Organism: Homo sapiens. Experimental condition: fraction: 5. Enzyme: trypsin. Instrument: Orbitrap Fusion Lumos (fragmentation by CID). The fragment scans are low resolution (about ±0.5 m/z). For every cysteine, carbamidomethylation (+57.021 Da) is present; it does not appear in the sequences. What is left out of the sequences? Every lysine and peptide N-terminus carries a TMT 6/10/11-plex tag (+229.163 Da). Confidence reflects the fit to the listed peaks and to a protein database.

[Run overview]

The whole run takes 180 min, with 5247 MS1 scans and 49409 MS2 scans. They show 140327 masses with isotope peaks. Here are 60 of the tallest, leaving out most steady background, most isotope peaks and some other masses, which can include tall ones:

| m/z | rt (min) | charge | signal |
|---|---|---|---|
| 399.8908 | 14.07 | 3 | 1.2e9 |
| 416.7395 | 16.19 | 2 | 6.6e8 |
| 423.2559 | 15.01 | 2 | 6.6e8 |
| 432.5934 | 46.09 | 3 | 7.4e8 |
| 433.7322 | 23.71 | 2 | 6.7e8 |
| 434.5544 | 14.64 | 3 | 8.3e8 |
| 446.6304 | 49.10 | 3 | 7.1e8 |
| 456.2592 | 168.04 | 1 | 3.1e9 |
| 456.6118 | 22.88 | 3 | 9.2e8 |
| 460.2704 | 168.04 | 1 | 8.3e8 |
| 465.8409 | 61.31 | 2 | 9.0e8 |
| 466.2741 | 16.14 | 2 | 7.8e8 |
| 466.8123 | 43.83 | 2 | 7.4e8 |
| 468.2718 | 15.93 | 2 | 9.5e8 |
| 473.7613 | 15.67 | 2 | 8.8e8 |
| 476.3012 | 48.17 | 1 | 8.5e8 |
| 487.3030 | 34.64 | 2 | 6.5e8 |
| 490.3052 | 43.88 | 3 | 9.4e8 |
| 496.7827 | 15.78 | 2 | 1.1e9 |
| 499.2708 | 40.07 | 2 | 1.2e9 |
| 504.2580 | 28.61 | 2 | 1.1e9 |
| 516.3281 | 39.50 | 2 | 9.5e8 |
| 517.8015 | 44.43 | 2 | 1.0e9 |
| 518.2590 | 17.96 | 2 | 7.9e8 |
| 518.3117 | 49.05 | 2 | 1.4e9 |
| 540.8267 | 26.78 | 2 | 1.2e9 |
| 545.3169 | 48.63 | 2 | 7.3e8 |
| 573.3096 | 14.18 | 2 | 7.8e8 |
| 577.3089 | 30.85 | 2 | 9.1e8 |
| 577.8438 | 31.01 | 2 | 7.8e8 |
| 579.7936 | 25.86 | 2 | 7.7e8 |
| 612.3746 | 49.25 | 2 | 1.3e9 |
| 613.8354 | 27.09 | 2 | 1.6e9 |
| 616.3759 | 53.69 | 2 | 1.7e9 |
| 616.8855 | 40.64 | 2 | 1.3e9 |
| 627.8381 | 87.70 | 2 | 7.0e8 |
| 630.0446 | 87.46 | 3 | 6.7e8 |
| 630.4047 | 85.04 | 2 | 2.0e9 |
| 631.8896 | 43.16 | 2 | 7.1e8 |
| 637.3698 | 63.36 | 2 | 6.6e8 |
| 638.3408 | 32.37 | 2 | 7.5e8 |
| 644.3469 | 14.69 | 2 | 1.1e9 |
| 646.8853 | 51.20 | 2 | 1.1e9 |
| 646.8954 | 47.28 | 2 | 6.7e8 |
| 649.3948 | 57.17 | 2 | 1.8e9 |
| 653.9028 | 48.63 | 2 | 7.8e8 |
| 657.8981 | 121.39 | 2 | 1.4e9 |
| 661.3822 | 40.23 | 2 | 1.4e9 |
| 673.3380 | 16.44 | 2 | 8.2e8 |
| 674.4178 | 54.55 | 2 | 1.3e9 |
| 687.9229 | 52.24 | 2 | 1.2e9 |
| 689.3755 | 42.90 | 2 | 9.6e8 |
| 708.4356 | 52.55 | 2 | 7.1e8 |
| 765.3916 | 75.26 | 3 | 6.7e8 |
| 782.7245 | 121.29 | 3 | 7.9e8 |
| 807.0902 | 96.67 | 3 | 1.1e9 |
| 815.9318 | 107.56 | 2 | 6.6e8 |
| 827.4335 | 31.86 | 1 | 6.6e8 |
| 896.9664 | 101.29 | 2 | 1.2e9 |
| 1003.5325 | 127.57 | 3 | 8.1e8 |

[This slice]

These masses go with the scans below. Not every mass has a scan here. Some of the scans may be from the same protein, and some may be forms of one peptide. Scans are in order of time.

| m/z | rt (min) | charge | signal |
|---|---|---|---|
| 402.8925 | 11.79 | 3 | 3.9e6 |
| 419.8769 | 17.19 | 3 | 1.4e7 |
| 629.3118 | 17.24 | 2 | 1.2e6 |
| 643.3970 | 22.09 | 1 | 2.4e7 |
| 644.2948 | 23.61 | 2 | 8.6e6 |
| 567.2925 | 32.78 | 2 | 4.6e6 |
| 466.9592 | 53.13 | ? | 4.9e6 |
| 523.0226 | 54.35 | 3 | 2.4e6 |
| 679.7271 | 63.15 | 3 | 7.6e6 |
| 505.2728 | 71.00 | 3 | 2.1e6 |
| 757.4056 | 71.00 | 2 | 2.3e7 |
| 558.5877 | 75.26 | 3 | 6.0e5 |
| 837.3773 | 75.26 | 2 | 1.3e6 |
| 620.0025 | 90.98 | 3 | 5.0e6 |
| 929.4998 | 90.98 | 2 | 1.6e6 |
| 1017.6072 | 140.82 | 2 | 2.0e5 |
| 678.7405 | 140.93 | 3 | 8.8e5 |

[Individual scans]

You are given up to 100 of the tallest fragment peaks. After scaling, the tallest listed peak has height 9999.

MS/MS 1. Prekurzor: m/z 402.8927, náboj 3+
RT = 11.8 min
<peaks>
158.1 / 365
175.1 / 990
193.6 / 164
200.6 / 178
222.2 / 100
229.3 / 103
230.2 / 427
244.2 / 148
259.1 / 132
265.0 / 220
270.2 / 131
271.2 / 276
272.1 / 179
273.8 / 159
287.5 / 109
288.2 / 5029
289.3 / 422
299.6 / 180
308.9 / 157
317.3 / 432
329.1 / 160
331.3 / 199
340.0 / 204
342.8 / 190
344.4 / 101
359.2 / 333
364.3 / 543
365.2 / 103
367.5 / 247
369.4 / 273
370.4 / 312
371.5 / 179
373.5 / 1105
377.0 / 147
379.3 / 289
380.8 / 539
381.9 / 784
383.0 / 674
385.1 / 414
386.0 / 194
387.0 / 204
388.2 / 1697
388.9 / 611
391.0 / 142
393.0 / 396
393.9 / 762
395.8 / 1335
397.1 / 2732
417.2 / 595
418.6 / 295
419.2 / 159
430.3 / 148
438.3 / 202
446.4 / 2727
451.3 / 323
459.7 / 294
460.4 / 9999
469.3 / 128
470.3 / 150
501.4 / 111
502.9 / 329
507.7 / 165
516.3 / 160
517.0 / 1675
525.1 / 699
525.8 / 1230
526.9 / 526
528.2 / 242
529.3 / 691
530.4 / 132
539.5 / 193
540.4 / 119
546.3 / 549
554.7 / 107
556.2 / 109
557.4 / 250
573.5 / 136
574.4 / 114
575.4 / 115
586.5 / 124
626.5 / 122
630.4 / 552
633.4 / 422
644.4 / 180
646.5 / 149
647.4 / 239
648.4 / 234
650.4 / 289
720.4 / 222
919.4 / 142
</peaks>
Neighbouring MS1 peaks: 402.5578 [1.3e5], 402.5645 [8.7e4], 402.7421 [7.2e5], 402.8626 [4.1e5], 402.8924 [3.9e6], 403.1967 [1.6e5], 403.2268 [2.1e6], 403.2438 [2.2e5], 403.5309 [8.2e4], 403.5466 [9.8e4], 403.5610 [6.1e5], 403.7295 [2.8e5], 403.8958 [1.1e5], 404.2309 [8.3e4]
Candidates:
- RTSSEELR, 99%
Fragment ions: 175.1 y1+; 288.2 y2+; 417.2 y3+; 633.4 y5+; 317.3 y5++; 720.4 y6+; 395.8 b5++; 460.4 b6++; 517.0 b7++; 158.1 y1-NH3+; 271.2 y2-NH3+; 557.4 b3-NH3+; 397.1 prec-H2O+++

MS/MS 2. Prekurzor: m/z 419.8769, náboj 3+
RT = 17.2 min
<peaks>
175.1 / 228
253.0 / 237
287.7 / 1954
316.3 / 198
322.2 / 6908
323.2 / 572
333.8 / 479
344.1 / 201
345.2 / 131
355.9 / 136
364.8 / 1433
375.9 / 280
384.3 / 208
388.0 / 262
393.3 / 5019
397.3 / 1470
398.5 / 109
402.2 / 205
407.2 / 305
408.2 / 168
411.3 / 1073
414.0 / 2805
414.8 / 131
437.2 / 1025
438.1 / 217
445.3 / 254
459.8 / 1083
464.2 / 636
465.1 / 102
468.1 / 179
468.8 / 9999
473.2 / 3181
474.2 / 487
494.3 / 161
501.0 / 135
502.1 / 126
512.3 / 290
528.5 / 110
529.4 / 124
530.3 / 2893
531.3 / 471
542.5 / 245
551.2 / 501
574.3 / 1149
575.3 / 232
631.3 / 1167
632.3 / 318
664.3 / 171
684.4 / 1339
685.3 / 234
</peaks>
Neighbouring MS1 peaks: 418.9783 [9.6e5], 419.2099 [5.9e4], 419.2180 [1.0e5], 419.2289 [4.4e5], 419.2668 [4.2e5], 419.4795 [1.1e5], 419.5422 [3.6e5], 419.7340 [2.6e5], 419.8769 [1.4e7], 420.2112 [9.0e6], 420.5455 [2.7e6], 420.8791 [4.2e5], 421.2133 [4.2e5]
Candidates:
- GGEGPGHDFR, 99%
Fragment ions: 175.1 y1+; 322.2 y2+; 437.2 y3+; 574.3 y4+; 287.7 y4++; 631.3 y5+; 364.8 y6++; 393.3 y7++; 344.1 b2+; 473.2 b3+; 530.3 b4+; 684.4 b6+; 411.3 b7++; 468.8 b8++; 542.5 b9++; 512.3 b4-H2O+; 333.8 b6-H2O++; 402.2 b7-H2O++; 459.8 b8-H2O++; 445.3 a3+; 414.0 prec-H2O+++; 438.1 y3+ iso1; 474.2 b3+ iso1; 531.3 b4+ iso1; 575.3 y4+ iso1; 632.3 y5+ iso1; 685.3 b6+ iso1

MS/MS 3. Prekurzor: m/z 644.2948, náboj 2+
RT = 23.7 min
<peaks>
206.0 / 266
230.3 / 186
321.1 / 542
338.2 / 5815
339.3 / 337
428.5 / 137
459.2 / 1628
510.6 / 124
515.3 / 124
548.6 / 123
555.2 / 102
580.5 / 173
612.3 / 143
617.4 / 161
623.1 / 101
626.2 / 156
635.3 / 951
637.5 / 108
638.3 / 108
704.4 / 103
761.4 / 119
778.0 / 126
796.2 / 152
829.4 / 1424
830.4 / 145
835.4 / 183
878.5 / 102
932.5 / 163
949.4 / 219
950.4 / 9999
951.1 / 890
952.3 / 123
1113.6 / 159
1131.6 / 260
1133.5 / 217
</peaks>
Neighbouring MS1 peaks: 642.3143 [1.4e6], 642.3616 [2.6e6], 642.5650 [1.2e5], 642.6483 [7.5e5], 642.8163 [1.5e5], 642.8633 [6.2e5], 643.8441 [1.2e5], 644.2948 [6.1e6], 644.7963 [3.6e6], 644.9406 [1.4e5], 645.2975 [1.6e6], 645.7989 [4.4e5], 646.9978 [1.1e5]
Candidates:
- GGDGTSMDYR, 99%
Fragment ions: 338.2 y2+; 829.4 y7+; 459.2 b3+; 950.4 b8+; 321.1 y2-NH3+; 635.3 prec-H2O++; 830.4 y7+ iso1

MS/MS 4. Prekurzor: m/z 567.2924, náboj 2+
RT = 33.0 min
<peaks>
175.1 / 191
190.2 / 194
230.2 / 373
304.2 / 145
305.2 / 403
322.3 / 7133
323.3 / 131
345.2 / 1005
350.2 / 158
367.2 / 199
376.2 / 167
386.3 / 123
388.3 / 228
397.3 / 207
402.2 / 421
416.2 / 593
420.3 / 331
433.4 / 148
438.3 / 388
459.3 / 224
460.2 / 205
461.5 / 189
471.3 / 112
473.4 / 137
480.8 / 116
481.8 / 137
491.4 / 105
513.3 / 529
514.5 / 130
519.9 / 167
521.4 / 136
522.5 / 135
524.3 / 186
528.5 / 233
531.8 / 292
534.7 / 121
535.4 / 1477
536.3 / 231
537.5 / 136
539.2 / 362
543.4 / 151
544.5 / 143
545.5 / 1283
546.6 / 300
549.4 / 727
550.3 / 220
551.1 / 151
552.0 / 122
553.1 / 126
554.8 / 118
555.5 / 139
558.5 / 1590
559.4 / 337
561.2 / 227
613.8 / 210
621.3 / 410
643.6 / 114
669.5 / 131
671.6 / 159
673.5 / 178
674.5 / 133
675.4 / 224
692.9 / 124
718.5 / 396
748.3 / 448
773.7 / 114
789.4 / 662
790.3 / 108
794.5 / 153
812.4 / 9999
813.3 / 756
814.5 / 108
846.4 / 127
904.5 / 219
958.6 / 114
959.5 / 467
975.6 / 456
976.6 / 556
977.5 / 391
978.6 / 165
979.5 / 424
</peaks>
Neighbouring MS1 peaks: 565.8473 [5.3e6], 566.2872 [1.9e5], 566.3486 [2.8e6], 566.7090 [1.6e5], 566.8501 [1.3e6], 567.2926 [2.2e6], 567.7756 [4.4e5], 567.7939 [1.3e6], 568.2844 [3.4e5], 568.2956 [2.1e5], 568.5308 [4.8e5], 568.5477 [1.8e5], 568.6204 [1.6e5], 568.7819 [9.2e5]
Candidates:
- DAPPSDFR, 98%
Fragment ions: 322.3 y2+; 621.3 y5+; 718.5 y6+; 789.4 y7+; 345.2 b1+; 416.2 b2+; 513.3 b3+; 812.4 b6+; 959.5 b7+; 305.2 y2-NH3+; 420.3 y3-NH3+; 388.3 a2+; 558.5 prec-H2O++; 514.5 b3+ iso1; 790.3 y7+ iso1; 813.3 b6+ iso1

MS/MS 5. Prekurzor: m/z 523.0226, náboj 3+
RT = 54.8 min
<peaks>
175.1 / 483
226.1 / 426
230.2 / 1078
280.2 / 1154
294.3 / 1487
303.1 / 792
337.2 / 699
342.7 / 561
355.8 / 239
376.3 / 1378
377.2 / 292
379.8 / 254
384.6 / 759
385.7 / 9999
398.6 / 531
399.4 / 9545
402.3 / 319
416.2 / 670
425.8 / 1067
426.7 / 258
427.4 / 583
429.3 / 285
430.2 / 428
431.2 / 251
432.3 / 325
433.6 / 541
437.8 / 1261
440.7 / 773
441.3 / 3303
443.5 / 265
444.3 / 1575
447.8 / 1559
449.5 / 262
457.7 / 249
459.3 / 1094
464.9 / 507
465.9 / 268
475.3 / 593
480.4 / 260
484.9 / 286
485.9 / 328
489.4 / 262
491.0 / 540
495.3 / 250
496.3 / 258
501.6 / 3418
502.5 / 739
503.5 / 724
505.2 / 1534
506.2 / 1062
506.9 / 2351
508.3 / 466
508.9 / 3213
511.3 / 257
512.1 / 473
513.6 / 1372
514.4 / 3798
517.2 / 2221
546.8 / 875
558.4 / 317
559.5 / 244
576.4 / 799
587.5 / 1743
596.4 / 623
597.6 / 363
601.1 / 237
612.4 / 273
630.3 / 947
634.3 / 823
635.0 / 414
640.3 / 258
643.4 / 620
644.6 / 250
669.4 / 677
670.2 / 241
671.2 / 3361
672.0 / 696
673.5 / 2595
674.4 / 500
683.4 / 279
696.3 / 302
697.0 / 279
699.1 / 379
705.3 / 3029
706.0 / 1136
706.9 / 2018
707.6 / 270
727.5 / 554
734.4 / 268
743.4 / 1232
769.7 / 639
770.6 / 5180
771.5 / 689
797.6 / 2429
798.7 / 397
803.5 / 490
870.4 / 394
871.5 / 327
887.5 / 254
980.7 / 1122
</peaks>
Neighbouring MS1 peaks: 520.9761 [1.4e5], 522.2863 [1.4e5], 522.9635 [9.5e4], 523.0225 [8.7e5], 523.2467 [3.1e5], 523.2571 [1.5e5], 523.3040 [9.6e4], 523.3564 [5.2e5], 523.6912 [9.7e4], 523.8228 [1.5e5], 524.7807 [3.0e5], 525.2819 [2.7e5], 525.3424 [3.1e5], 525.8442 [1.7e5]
Candidates:
- KPLPPTVK, 99%
Fragment ions: 376.3 y1+; 475.3 y2+; 576.4 y3+; 673.5 y4+; 770.6 y5+; 385.7 y5++; 980.7 y7+; 587.5 b1+; 294.3 b1++; 797.6 b3+; 399.4 b3++; 447.8 b4++; 546.8 b6++; 596.4 b7++; 558.4 y3-H2O+; 769.7 a3+; 517.2 prec-H2O+++; 377.2 y1+ iso1; 674.4 y4+ iso1; 771.5 y5+ iso1; 798.7 b3+ iso1

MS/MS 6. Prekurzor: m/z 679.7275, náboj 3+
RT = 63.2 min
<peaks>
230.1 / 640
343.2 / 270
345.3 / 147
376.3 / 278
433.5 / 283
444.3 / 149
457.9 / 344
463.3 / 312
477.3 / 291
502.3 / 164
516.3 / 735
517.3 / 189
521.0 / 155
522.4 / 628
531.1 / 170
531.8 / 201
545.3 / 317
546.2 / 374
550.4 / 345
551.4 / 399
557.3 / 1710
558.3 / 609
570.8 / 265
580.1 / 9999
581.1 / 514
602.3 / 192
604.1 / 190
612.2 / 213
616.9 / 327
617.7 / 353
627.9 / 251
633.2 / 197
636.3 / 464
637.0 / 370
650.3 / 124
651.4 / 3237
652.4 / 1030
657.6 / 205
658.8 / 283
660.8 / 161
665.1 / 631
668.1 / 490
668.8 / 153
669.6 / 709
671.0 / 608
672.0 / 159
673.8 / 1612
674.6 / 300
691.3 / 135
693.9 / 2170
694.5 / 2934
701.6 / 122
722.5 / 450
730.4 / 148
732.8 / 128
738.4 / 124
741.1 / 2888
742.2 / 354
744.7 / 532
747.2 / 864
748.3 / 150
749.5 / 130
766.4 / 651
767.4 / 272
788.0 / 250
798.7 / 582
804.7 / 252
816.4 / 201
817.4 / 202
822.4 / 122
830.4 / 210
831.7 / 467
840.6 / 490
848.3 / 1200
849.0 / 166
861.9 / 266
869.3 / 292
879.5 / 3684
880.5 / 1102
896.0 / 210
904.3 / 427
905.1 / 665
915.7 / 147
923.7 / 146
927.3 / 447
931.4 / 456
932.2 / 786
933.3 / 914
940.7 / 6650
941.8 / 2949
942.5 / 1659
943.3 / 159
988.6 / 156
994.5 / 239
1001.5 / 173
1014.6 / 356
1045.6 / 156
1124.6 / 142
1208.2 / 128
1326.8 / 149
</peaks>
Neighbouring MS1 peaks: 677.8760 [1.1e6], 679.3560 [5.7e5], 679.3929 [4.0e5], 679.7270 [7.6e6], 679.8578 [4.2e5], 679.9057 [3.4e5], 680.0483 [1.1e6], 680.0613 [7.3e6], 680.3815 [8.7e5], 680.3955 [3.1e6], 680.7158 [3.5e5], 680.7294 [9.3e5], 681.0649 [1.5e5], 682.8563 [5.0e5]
Candidates:
- LVDKEDIDTSSK, 99%
Fragment ions: 376.3 y1+; 463.3 y2+; 550.4 y3+; 651.4 y4+; 766.4 y5+; 879.5 y6+; 994.5 y7+; 741.1 y9++; 798.7 y10++; 848.3 y11++; 343.2 b1+; 557.3 b3+; 580.1 b6++; 693.9 b8++; 788.0 b10++; 831.7 b11++; 673.8 prec-H2O+++; 558.3 b3+ iso1; 652.4 y4+ iso1; 767.4 y5+ iso1; 880.5 y6+ iso1

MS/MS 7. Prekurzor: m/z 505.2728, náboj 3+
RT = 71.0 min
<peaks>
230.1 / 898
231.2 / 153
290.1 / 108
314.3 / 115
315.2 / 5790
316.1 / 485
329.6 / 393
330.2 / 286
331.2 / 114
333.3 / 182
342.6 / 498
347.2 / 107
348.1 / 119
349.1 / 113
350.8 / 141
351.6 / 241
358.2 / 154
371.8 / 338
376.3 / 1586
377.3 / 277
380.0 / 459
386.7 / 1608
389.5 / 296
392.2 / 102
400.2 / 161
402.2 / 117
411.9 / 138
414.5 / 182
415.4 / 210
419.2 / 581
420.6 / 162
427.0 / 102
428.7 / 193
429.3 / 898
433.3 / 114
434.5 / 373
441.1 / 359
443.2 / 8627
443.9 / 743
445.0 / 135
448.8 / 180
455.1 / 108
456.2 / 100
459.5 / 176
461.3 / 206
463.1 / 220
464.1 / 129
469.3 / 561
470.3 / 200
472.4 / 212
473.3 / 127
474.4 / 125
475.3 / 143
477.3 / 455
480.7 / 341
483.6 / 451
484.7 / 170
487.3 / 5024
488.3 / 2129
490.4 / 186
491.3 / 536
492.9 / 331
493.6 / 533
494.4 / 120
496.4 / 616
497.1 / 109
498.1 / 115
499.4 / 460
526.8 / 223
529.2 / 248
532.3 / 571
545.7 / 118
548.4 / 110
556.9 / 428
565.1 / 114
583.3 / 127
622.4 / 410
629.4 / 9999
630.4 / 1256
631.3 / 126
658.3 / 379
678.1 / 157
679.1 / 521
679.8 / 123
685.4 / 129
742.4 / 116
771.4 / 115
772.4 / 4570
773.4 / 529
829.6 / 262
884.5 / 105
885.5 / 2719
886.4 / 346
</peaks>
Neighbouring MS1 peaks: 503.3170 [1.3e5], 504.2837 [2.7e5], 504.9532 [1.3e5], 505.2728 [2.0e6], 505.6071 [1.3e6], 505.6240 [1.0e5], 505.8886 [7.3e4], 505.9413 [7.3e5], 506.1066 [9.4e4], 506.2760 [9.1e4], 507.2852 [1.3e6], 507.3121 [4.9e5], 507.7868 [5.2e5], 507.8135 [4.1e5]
Candidates:
- ELGENLPIEDR, 99%
Fragment ions: 419.2 y3+; 532.3 y4+; 629.4 y5+; 315.2 y5++; 371.8 y6++; 472.4 b2+; 658.3 b4+; 772.4 b5+; 386.7 b5++; 885.5 b6+; 443.2 b6++; 630.4 y5+ iso1; 773.4 b5+ iso1; 886.4 b6+ iso1

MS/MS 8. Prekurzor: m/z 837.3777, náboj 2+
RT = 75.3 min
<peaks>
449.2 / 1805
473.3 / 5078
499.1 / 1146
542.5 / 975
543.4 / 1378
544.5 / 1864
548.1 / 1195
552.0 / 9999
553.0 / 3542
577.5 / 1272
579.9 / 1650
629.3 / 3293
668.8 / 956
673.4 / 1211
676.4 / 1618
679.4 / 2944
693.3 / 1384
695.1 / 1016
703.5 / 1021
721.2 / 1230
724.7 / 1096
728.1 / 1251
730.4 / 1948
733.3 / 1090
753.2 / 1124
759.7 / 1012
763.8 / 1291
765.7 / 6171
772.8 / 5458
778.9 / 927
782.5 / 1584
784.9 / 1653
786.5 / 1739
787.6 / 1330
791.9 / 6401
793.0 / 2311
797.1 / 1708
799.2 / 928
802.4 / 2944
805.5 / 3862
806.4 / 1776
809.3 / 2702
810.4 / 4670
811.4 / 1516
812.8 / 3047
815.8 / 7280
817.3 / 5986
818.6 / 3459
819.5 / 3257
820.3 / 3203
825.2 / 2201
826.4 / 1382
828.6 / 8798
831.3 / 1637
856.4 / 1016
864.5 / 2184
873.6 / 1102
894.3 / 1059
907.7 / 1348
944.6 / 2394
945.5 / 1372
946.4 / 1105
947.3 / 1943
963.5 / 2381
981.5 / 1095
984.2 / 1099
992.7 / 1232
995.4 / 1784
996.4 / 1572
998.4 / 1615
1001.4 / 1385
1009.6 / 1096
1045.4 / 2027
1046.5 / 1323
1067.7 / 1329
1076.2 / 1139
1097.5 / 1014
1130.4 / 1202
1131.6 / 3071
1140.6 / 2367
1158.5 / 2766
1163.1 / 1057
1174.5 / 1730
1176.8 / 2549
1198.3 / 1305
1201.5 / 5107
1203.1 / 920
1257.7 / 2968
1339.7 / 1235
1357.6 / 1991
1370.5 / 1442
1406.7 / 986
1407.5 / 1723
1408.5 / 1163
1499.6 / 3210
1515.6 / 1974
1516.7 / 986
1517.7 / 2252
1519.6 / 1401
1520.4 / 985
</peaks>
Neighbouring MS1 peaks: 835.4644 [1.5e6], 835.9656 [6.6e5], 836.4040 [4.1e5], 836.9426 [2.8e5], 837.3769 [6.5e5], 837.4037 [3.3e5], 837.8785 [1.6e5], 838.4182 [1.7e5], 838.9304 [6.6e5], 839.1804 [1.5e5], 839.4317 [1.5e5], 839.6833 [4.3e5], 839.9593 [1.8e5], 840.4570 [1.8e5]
Candidates:
- SCAMMMGCVIER, 99%
Fragment ions: 676.4 y5+; 733.3 y6+; 864.5 y7+; 995.4 y8+; 1357.6 y11+; 679.4 b4+; 810.4 b5+; 998.4 b7+; 1158.5 b8+; 1257.7 b9+; 1499.6 b11+; 449.2 a2+; 782.5 a5+; 828.6 prec-H2O++; 811.4 b5+ iso1

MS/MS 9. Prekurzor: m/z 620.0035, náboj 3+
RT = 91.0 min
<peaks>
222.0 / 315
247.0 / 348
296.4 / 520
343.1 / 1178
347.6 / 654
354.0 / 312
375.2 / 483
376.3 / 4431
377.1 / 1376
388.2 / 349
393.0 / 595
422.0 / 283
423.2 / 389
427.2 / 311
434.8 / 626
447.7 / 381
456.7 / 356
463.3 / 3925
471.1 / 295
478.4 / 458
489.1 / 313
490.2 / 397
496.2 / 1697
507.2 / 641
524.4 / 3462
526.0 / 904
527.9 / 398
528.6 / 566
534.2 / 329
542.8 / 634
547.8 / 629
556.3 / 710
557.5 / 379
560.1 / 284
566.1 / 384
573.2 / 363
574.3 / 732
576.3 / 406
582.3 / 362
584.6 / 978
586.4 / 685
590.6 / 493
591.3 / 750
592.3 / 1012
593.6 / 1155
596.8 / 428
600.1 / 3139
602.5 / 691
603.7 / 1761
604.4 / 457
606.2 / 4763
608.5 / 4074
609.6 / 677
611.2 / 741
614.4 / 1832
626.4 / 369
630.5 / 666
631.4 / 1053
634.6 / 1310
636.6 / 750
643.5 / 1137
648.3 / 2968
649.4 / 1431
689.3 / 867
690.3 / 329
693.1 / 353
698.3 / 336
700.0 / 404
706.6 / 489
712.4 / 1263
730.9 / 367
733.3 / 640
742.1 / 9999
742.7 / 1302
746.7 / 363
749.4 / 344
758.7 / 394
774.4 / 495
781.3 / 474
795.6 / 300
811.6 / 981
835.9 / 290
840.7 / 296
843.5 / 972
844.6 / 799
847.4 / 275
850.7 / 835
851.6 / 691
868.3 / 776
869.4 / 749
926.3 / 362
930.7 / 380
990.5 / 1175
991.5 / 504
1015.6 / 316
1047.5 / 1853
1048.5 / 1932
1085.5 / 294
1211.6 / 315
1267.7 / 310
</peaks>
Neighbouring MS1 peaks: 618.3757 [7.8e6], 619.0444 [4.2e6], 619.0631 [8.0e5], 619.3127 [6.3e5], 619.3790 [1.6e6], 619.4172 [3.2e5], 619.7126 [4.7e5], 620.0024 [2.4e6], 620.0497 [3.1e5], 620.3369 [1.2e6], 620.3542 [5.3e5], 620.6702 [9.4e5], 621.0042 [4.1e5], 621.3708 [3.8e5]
Candidates:
- LPGSQMFGYGQSK, 99%
Fragment ions: 376.3 y1+; 463.3 y2+; 591.3 y3+; 648.3 y4+; 811.6 y5+; 434.8 y6++; 1015.6 y7+; 343.1 b1+; 712.4 b5+; 843.5 b6+; 990.5 b7+; 496.2 b7++; 1047.5 b8+; 524.4 b8++; 606.2 b9++; 1267.7 b10+; 634.6 b10++; 742.1 b12++; 631.4 y4-NH3+; 689.3 b11-H2O++; 377.1 y1+ iso1; 649.4 y4+ iso1; 991.5 b7+ iso1

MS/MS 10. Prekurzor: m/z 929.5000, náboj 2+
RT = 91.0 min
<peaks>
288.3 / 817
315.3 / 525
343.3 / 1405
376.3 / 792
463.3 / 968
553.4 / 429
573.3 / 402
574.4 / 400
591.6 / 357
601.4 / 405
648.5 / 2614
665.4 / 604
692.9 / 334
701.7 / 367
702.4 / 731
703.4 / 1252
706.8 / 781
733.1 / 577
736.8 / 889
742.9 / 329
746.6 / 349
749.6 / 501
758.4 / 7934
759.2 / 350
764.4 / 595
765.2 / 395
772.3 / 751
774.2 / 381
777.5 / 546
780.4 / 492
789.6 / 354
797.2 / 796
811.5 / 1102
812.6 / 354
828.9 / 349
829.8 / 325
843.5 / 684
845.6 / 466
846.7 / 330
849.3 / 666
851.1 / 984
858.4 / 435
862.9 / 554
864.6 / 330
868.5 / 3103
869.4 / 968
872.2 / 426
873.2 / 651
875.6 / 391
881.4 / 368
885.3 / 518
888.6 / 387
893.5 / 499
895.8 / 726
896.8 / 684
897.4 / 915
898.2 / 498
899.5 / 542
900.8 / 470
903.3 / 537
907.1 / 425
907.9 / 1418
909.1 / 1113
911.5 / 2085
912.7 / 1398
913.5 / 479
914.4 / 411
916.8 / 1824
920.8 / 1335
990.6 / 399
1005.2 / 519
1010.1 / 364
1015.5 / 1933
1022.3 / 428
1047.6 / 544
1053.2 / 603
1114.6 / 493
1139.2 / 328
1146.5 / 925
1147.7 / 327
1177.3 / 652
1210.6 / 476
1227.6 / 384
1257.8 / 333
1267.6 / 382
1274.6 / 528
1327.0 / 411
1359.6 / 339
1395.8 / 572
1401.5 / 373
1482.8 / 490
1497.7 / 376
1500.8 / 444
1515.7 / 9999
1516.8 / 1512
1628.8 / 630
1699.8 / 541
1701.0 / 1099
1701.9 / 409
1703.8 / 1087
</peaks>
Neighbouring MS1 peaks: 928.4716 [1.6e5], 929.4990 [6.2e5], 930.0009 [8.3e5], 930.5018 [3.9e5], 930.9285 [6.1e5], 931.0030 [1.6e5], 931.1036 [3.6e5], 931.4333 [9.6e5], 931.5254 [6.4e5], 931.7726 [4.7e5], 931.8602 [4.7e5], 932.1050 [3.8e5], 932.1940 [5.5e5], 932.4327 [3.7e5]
The same neutral mass as scan 9, in a different charge state and at about the same time. The peaks in common include scan 9's b7+, b8+, b10+, y1+, y2+, y4+, y5+ and y7+.
Candidates:
- LPGSQMFGYGQSK, 99%
Fragment ions: 376.3 y1+; 463.3 y2+; 648.5 y4+; 811.5 y5+; 868.5 y6+; 1015.5 y7+; 1146.5 y8+; 1274.6 y9+; 1515.7 y12+; 758.4 y12++; 343.3 b1+; 843.5 b6+; 990.6 b7+; 1047.6 b8+; 1210.6 b9+; 1267.6 b10+; 1395.8 b11+; 1482.8 b12+; 573.3 y3-H2O+; 1497.7 y12-H2O+; 315.3 a1+; 812.6 y5+ iso1; 869.4 y6+ iso1; 1147.7 y8+ iso1; 1516.8 y12+ iso1

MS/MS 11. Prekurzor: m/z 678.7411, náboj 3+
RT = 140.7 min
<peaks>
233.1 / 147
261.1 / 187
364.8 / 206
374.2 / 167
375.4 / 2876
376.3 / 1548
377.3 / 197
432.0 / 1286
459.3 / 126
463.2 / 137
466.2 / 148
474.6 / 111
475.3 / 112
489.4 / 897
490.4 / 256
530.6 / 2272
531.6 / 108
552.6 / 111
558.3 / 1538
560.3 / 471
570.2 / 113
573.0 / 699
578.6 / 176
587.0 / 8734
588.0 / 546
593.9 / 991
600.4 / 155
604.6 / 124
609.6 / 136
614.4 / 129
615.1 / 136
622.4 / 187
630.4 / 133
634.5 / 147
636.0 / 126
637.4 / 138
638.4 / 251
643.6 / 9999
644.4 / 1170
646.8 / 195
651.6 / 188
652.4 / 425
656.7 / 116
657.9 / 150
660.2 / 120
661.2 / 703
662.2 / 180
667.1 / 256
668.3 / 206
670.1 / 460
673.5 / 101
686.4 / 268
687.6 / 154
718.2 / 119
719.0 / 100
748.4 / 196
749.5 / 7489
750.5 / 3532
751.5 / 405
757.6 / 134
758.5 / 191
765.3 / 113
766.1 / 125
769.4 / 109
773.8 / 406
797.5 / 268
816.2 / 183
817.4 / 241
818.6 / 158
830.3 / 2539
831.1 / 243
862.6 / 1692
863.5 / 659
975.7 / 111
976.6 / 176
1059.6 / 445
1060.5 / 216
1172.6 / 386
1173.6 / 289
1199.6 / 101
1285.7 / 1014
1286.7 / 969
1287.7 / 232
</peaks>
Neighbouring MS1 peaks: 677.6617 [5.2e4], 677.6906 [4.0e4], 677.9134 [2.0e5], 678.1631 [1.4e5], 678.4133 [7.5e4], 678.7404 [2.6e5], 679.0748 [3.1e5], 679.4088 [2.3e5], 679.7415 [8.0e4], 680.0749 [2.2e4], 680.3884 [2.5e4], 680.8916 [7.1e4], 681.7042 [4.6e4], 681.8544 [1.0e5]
Candidates:
- ETIIMNQILPYIK, 99%
Fragment ions: 376.3 y1+; 489.4 y2+; 652.4 y3+; 749.5 y4+; 375.4 y4++; 862.6 y5+; 432.0 y5++; 686.4 b4+; 817.4 b5+; 1059.6 b7+; 530.6 b7++; 1172.6 b8+; 587.0 b8++; 1285.7 b9+; 643.6 b9++; 830.3 b12++; 377.3 y1+ iso1; 490.4 y2+ iso1; 687.6 b4+ iso1; 750.5 y4+ iso1; 863.5 y5+ iso1; 1060.5 b7+ iso1; 1173.6 b8+ iso1; 1286.7 b9+ iso1

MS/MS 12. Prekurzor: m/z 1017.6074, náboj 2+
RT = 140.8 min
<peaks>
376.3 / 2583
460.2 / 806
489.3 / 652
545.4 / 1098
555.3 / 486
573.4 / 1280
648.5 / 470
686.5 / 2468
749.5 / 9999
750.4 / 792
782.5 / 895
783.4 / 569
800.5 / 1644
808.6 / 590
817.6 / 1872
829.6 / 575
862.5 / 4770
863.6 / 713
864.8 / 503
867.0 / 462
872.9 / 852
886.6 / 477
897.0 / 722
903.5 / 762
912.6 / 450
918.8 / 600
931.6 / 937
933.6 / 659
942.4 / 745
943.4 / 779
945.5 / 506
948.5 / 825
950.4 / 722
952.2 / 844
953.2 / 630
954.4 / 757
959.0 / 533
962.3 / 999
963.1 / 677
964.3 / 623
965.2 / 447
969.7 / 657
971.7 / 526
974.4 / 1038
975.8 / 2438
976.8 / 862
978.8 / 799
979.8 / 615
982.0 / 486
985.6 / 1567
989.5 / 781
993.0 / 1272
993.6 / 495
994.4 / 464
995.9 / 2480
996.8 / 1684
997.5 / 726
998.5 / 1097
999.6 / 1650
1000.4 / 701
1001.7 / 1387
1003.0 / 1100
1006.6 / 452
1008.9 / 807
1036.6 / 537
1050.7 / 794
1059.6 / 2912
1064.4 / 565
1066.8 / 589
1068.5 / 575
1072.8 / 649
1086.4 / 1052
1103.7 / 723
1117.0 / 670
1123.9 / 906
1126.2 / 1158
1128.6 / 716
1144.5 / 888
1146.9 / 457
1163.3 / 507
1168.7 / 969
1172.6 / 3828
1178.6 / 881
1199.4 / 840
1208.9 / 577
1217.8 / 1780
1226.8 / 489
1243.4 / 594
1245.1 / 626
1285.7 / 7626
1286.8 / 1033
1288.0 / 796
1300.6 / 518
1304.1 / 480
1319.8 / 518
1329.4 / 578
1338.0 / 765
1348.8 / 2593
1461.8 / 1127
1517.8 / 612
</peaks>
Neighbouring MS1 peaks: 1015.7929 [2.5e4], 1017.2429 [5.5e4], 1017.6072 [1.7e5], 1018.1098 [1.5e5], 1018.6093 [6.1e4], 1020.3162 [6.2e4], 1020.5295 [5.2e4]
Same neutral mass as scan 11, in a different charge state and at about the same time. The peaks in common include that scan's b5+, b7+, b8+, b9+, y1+, y2+, y4+ and y5+.
Candidates:
- ETIIMNQILPYIK, 99%
Fragment ions: 376.3 y1+; 489.3 y2+; 749.5 y4+; 862.5 y5+; 975.8 y6+; 1103.7 y7+; 1217.8 y8+; 1348.8 y9+; 1461.8 y10+; 460.2 b2+; 573.4 b3+; 686.5 b4+; 817.6 b5+; 931.6 b6+; 1059.6 b7+; 1172.6 b8+; 1285.7 b9+; 555.3 b3-H2O+; 800.5 b5-NH3+; 545.4 a3+; 1517.8 a11+; 1008.9 prec-H2O++; 750.4 y4+ iso1; 863.6 y5+ iso1; 976.8 y6+ iso1; 1286.8 b9+ iso1

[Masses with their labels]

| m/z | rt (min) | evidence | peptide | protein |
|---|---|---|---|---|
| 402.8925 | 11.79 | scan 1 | RTSSEELR | SLAIN2 |
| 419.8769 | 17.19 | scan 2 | GGEGPGHDFR | RBM6 |
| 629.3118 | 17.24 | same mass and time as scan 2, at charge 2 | GGEGPGHDFR | RBM6 |
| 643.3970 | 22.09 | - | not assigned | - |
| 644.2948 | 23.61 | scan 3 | GGDGTSMDYR | RBM6 |
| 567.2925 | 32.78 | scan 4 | DAPPSDFR | RBM6 |
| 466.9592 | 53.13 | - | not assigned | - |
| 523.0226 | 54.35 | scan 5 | KPLPPTVK | RBM6 |
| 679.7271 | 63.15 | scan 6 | LVDKEDIDTSSK | RBM6 |
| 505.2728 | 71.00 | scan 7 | ELGENLPIEDR | PPP2R1B |
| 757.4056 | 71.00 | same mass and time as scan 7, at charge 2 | ELGENLPIEDR | PPP2R1B |
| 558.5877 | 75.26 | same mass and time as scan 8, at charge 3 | SCAMMMGCVIER | MRPL39 |
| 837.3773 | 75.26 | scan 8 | SCAMMMGCVIER | MRPL39 |
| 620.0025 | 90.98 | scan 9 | LPGSQMFGYGQSK | RBM6 |
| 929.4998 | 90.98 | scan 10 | LPGSQMFGYGQSK | RBM6 |
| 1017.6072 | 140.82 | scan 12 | ETIIMNQILPYIK | PPP2R1B |
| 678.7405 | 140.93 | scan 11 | ETIIMNQILPYIK | PPP2R1B |

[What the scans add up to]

- Scans 2, 3, 4, 5, 6, 9 and 10: 6 peptides of RNA-binding protein 6 (RBM6, P78332). These scans cover residues 87-96, 137-146, 169-176, 413-425, 880-887 and 1043-1054 of its 1123 residues.
- Scans 7, 11 and 12: 2 peptides of Serine/threonine-protein phosphatase 2A 65 kDa regulatory subunit A beta isoform (PPP2R1B, P30154). These scans cover residues 320-343 of its 601 residues.